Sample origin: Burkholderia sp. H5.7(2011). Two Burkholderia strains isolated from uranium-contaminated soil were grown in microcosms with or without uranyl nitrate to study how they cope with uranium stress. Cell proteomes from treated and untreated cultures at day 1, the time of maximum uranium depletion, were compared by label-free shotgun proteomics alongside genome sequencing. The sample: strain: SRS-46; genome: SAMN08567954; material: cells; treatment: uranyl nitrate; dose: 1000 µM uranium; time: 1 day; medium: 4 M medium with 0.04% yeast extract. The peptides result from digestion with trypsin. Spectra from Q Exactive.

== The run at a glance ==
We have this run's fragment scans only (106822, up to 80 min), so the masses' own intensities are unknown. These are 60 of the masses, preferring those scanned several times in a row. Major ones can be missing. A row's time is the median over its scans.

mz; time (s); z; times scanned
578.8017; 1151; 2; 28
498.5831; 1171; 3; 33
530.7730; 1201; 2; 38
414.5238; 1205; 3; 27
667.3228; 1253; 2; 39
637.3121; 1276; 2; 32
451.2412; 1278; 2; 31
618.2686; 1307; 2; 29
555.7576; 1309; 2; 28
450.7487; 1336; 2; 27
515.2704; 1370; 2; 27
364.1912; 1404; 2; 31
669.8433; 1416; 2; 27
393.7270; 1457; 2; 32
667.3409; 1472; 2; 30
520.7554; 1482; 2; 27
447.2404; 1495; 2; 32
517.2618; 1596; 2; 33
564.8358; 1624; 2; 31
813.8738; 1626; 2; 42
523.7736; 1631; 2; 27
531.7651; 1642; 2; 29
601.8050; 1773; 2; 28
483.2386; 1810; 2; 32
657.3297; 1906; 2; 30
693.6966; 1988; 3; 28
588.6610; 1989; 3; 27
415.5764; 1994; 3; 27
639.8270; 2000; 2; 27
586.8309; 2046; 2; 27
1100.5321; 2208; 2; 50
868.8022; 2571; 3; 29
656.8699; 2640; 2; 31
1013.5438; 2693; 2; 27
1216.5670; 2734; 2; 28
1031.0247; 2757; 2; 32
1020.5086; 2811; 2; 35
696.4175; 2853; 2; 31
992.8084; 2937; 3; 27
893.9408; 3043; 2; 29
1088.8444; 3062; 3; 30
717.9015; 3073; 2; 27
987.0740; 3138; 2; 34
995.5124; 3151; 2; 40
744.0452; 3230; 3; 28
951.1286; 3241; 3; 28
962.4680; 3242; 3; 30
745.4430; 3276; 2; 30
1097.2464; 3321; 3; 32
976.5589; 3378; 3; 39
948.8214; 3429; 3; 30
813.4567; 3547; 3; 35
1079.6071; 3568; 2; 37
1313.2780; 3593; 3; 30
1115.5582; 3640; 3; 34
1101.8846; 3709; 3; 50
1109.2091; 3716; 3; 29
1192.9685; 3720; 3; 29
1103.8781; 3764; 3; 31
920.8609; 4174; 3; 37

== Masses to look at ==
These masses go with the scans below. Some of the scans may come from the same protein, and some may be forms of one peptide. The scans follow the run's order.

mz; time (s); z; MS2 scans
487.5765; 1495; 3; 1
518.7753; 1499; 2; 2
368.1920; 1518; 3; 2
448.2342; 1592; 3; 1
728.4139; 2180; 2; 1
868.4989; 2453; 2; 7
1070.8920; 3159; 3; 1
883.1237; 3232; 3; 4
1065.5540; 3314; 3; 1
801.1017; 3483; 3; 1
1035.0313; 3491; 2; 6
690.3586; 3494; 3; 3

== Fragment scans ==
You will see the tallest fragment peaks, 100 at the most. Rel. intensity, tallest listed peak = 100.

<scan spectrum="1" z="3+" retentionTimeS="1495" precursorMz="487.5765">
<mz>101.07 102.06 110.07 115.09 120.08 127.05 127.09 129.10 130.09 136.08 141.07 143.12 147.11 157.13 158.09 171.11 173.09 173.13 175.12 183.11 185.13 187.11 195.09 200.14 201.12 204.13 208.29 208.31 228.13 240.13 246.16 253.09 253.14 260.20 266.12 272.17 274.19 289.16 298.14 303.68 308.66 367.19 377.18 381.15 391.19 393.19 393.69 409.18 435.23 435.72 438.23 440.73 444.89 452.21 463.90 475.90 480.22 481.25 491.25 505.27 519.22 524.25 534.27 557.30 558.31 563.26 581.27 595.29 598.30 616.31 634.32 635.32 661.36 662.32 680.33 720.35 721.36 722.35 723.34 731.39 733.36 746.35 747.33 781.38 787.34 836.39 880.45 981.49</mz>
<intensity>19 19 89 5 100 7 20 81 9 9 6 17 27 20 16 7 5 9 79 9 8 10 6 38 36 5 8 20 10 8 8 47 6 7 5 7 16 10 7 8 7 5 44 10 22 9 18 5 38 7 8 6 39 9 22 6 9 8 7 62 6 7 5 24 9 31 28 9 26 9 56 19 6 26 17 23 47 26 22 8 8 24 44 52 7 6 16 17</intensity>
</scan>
Putative peptide: AGHDVTVFEKSDR
Confidence: 99%
Interpreted peaks:
mz,ion
120.08,imm F
110.07,imm H
175.12,y1
505.27,y4
781.38,y6
253.09,internal HD
377.18,y3
444.89,y11^3+
201.12,internal VT
563.26,b6-H2O
581.27,b6
598.30,y10^2+
662.32,b7-H2O
391.19,y6^2+
463.90,y12^3+
101.07,a2
102.06,imm E
981.49,y8
680.33,b7
158.09,y1-NH3
880.45,y7
381.15,b4
616.31,y5-H2O
480.22,b5
173.13,internal VT-CO
183.11,internal VT-H2O
308.66,y5-H2O^2+
491.25,y8^2+
253.14,y4^2+
440.73,y7^2+
195.09,internal GH
409.18,internal GHDV
266.12,b3

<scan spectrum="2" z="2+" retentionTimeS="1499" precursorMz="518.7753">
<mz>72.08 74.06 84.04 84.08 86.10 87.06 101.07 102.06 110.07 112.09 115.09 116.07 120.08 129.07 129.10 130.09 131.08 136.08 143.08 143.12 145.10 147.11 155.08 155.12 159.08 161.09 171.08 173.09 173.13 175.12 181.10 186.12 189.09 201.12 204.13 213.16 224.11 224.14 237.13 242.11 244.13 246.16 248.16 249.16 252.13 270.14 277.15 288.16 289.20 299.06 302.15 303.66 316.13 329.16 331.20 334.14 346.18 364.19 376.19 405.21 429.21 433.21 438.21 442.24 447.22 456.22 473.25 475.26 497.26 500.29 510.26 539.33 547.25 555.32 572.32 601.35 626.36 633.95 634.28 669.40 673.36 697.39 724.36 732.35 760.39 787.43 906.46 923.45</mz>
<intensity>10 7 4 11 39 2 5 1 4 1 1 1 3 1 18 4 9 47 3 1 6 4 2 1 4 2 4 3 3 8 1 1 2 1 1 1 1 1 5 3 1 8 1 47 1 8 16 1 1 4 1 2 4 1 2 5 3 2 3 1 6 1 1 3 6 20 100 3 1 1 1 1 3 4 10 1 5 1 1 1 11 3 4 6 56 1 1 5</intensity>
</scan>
Putative peptide: no peptide assigned

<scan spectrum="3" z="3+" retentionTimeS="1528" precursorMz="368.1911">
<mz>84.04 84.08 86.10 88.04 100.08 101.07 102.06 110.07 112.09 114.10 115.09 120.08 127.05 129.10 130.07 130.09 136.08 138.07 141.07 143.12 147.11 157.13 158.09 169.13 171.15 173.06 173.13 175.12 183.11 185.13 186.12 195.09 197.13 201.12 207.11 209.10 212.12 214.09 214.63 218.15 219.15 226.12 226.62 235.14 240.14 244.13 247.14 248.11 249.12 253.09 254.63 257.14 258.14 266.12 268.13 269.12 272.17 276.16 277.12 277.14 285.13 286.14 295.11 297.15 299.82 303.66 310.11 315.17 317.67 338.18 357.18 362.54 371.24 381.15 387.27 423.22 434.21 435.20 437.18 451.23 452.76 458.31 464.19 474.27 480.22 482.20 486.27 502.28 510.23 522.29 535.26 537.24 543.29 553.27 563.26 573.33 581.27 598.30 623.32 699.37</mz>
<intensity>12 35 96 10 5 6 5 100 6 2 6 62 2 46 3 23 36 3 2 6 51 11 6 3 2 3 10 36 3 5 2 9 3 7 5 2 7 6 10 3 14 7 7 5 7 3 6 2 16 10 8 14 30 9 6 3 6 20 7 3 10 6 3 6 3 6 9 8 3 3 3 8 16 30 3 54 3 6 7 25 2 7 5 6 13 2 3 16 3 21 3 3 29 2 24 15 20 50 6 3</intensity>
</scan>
Against scan 1, the neutral mass is about 358.16 Da lighter. Recurring here: that scan's b3, b4, b5 and b6. Moved by the same mass, divided by the ion's charge: that scan's y4 to 147.11 (y1 here), y6 to 423.22 (y3 here), y6^2+ to 212.12 (y3^2+ here), y7 to 522.29 (y4 here).
Putative peptide: AGHDVTVFEK
Confidence: 99%
Interpreted peaks:
mz,ion
110.07,imm H
120.08,imm F
423.22,y3
147.11,y1
129.10,y1-H2O
84.08,imm K-NH3
381.15,b4
258.14,y2-H2O
563.26,b6-H2O
130.09,y1-NH3
522.29,y4
581.27,b6
276.16,y2
480.22,b5
84.04,imm E-H2O
88.04,imm D
266.12,b3
310.11,internal GHD
212.12,y3^2+
303.66,y5-NH3^2+
101.07,a2
102.06,imm E
248.11,b3-H2O

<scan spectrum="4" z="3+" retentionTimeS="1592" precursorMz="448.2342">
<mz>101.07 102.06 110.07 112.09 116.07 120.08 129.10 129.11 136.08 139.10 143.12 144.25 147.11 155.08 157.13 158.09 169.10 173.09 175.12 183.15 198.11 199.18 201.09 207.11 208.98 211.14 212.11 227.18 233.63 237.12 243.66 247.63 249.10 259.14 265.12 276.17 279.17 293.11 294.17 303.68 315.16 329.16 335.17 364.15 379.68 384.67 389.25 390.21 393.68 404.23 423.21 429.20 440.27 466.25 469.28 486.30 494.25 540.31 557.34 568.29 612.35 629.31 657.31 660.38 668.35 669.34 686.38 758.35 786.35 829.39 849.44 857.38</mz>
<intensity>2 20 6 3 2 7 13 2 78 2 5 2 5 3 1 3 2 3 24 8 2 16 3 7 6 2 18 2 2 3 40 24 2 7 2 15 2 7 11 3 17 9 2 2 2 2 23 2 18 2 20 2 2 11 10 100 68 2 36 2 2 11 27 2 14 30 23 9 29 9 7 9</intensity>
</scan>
Putative peptide: RHEAYEAPLTR
Confidence: 99%
Interpreted peaks:
mz,ion
486.30,y4
136.08,imm Y
494.25,b4
243.66,y4^2+
557.34,y5
786.35,b6
657.31,b5
247.63,b4^2+
175.12,y1
389.25,y3
686.38,y6
102.06,imm E
423.21,b3
393.68,b6^2+
212.11,b3^2+
276.17,y2
466.25,a4
294.17,b2
469.28,y4-NH3
829.39,a7
857.38,b7
329.16,b5^2+
183.15,internal PL-CO
849.44,y7
259.14,y2-NH3
293.11,internal YE
110.07,imm H
158.09,y1-NH3
201.09,internal EA
173.09,internal EA-CO
112.09,imm R-NH3
169.10,internal AP
265.12,internal YE-CO
211.14,internal PL
279.17,y5^2+
384.67,b6-H2O^2+
540.31,y5-NH3
429.20,b7^2+
129.11,a1
364.15,internal EAY

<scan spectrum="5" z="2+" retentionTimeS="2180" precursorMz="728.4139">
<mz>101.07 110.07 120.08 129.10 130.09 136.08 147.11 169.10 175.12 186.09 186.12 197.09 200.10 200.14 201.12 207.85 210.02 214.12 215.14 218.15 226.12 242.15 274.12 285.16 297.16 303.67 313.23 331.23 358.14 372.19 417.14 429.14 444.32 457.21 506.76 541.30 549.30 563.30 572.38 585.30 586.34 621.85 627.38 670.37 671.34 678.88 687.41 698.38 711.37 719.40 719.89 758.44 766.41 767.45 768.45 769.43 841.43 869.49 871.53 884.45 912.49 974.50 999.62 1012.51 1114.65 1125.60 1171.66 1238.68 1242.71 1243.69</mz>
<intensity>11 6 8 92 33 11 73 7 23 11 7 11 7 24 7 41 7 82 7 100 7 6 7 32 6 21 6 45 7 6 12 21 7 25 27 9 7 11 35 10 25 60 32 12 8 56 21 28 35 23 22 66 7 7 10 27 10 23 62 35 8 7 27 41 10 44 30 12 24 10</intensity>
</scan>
Putative peptide: VNAGDKLADQLLAK
Confidence: 99%
Interpreted peaks:
mz,ion
218.15,y2
129.10,y1-H2O
214.12,b2
147.11,y1
758.44,y7
871.53,y8
621.85,y12^2+
678.88,y13^2+
331.23,y3
1125.60,b11
1012.51,b10
884.45,b9
572.38,y5
130.09,y1-NH3
285.16,b3
1171.66,y11
698.38,b7
999.62,y9
769.43,b8
506.76,b10^2+
457.21,b5
586.34,y11^2+
1242.71,y12
200.14,y2-H2O
719.40,parent-H2O^2+
719.89,parent-NH3^2+
687.41,y6
1238.68,b12
670.37,y6-NH3
197.09,b2-NH3
563.30,b11^2+
186.09,internal NA
101.07,imm Q
585.30,b6
1114.65,y10
201.12,y2-NH3
444.32,y4
186.12,a2
358.14,internal NAGD
372.19,internal AGDK
242.15,internal QL

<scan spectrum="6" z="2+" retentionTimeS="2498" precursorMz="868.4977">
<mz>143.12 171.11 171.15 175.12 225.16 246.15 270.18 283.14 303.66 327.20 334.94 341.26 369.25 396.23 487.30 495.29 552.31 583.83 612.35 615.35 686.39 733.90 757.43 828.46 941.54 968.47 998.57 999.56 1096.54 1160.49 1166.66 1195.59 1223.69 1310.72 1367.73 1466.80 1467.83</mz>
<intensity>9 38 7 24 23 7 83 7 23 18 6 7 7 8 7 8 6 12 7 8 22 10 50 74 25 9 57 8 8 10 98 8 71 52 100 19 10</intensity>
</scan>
Putative peptide: VAVVGSGPAGLAAAQQLAR
Confidence: 99%
Interpreted peaks:
mz,ion
1367.73,y15
1166.66,y12
270.18,b3
828.46,y8
1223.69,y13
998.57,y10
1310.72,y14
757.43,y7
171.11,b2
941.54,y9
175.12,y1
686.39,y6
1466.80,y16
327.20,internal AVVG
583.83,y12^2+
733.90,y16^2+
143.12,a2
615.35,y5
495.29,b6-H2O
369.25,b4
487.30,y4
246.15,y2
283.14,internal GPAG
341.26,a4
552.31,b7-H2O

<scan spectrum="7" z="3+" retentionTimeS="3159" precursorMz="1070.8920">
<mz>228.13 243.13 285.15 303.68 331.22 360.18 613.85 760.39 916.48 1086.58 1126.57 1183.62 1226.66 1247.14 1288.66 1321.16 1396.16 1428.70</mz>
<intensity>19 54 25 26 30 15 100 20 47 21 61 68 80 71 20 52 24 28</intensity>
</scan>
Putative peptide: ELLSQM[Oxidation]GALNGAVQEQLADPASAILDIDRR
Confidence: 60%
Interpreted peaks:
mz,ion
613.85,y11^2+
1226.66,y11
1247.14,y24^2+
1126.57,y21^2+
243.13,b2
331.22,y2
1428.70,b14
285.15,internal LNG
228.13,internal LN

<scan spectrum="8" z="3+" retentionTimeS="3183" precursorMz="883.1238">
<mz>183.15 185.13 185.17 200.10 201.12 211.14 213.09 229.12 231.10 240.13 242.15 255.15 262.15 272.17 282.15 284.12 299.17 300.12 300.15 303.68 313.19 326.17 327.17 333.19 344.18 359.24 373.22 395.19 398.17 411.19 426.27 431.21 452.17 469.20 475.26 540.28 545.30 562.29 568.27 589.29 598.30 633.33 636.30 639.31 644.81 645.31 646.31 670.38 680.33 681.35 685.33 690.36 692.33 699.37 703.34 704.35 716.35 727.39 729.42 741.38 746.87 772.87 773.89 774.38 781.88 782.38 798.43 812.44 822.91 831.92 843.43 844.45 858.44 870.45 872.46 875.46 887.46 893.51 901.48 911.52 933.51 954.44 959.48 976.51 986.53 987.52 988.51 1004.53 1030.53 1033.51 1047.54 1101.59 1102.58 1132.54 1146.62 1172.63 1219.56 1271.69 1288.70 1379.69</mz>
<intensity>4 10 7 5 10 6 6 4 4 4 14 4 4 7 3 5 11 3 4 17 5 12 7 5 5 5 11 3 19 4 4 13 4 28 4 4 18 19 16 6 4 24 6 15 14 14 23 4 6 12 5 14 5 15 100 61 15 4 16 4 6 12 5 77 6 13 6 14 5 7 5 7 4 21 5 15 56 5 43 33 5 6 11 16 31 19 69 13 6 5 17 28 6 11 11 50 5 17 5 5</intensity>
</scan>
Putative peptide: ETISPAMLKEEFDAVVIAGGSETPR
Confidence: 90%
Interpreted peaks:
mz,ion
703.34,y7
774.38,y8
887.46,y9
986.53,y10
646.31,y6
242.15,internal IAG
431.21,b4
772.87,b14-H2O^2+
326.17,b3-H2O
299.17,internal IAGG
373.22,y3
272.17,y2
680.33,b12-NH3^2+
589.29,y5
213.09,b2-H2O
781.88,b14^2+
344.18,b3
685.33,y7-H2O
843.43,b8
231.10,b2
255.15,y2-NH3

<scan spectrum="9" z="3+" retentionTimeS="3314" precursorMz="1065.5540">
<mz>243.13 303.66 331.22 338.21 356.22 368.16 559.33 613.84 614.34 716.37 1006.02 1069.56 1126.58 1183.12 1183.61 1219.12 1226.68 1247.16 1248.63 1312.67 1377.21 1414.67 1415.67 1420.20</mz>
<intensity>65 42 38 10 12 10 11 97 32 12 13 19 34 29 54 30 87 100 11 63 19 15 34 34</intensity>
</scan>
Putative peptide: ELLSQMGALNGAVQEQLADPASAILDIDRR
Confidence: 90%
Interpreted peaks:
mz,ion
1247.16,y24^2+
613.84,y11^2+
1226.68,y11
243.13,b2
1312.67,y25^2+
1183.61,y22^2+ isotope
331.22,y2
1420.20,y27^2+
1126.58,y21^2+
1183.12,y22^2+
1069.56,y20^2+
356.22,b3
559.33,y4
338.21,b3-H2O

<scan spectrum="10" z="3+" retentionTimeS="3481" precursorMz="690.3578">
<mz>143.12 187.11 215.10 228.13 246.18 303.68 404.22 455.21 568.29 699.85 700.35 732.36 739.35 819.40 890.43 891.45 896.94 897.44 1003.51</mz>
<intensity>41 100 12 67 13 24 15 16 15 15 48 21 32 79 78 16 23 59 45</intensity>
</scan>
Putative peptide: DVPLDEINGILASANDWVK
Confidence: 90%
Interpreted peaks:
mz,ion
187.11,a2
819.40,y7
890.43,y8
228.13,internal IN
1003.51,y9
732.36,y6
455.21,internal PLDE
568.29,internal PLDEI
246.18,y2
215.10,b2

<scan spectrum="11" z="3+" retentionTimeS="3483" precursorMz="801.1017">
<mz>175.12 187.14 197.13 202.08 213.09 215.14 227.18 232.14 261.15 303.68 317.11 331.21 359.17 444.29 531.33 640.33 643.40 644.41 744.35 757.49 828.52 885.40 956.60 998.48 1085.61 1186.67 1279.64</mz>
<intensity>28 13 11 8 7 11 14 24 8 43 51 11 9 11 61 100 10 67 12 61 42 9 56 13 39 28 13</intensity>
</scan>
Putative peptide: SNDVGLGTPFNLTEGAALLSLVGR
Confidence: 99%
Interpreted peaks:
mz,ion
644.41,y6
757.49,y7
531.33,y5
956.60,y10
317.11,b3
828.52,y8
1085.61,y11
1186.67,y12
175.12,y1
232.14,y2
227.18,internal LL
187.14,internal LT-CO
744.35,b8
197.13,internal LT-H2O
331.21,y3
444.29,y4
215.14,internal LT
359.17,internal PFN
202.08,b2

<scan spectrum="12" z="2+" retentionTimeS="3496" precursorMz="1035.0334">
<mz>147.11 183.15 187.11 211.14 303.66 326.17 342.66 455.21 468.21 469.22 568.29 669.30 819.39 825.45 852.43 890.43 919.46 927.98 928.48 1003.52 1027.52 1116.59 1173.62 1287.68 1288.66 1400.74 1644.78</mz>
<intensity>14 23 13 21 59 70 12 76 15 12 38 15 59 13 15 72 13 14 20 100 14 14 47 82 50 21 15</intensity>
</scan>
Same neutral mass as scan 10, at another charge and at about the same time. The peaks in common include scan 10's y7, y8 and y9.
Putative peptide: DVPLDEINGILASANDWVK
Confidence: 99%
Interpreted peaks:
mz,ion
1003.52,y9
1287.68,y12
455.21,internal PLDE
890.43,y8
326.17,internal PLD
819.39,y7
1173.62,y11
568.29,internal PLDEI
183.15,internal PL-CO
1400.74,y13
211.14,internal PL
928.48,y17^2+ isotope
669.30,b6
1644.78,y15
927.98,y17^2+
147.11,y1
1116.59,y10
919.46,y17-NH3^2+
187.11,a2

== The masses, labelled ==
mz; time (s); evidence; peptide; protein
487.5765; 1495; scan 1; AGHDVTVFEKSDR; a variant or close relative of gltD
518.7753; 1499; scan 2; unassigned; -
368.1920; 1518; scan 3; AGHDVTVFEK; gltD
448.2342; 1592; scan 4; RHEAYEAPLTR; gltD
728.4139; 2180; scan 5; VNAGDKLADQLLAK; gltD
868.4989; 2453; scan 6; VAVVGSGPAGLAAAQQLAR; gltD
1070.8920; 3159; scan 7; ELLSQM[Oxidation]GALNGAVQEQLADPASAILDIDRR (uncertain); asd, if the peptide is right
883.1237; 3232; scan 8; ETISPAMLKEEFDAVVIAGGSETPR; a variant or close relative of gltD
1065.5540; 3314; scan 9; ELLSQMGALNGAVQEQLADPASAILDIDRR; asd
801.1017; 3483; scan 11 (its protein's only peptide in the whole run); SNDVGLGTPFNLTEGAALLSLVGR; thyA (rests on one peptide)
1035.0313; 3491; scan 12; DVPLDEINGILASANDWVK; asd
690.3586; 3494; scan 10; DVPLDEINGILASANDWVK; asd

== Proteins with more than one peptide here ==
- Scans 1, 3, 4, 5, 6 and 8: 6 peptides of Glutamate synthase subunit beta (gltD, A0A107E150, Burkholderia cepacia) or of its close relatives.
- Scans 9, 10 and 12: 2 peptides of Aspartate-semialdehyde dehydrogenase (asd, A0A124R672, Burkholderia ubonensis). These scans cover residues 173-202 and 289-307 of its 375 residues. Scan 7 may belong here too.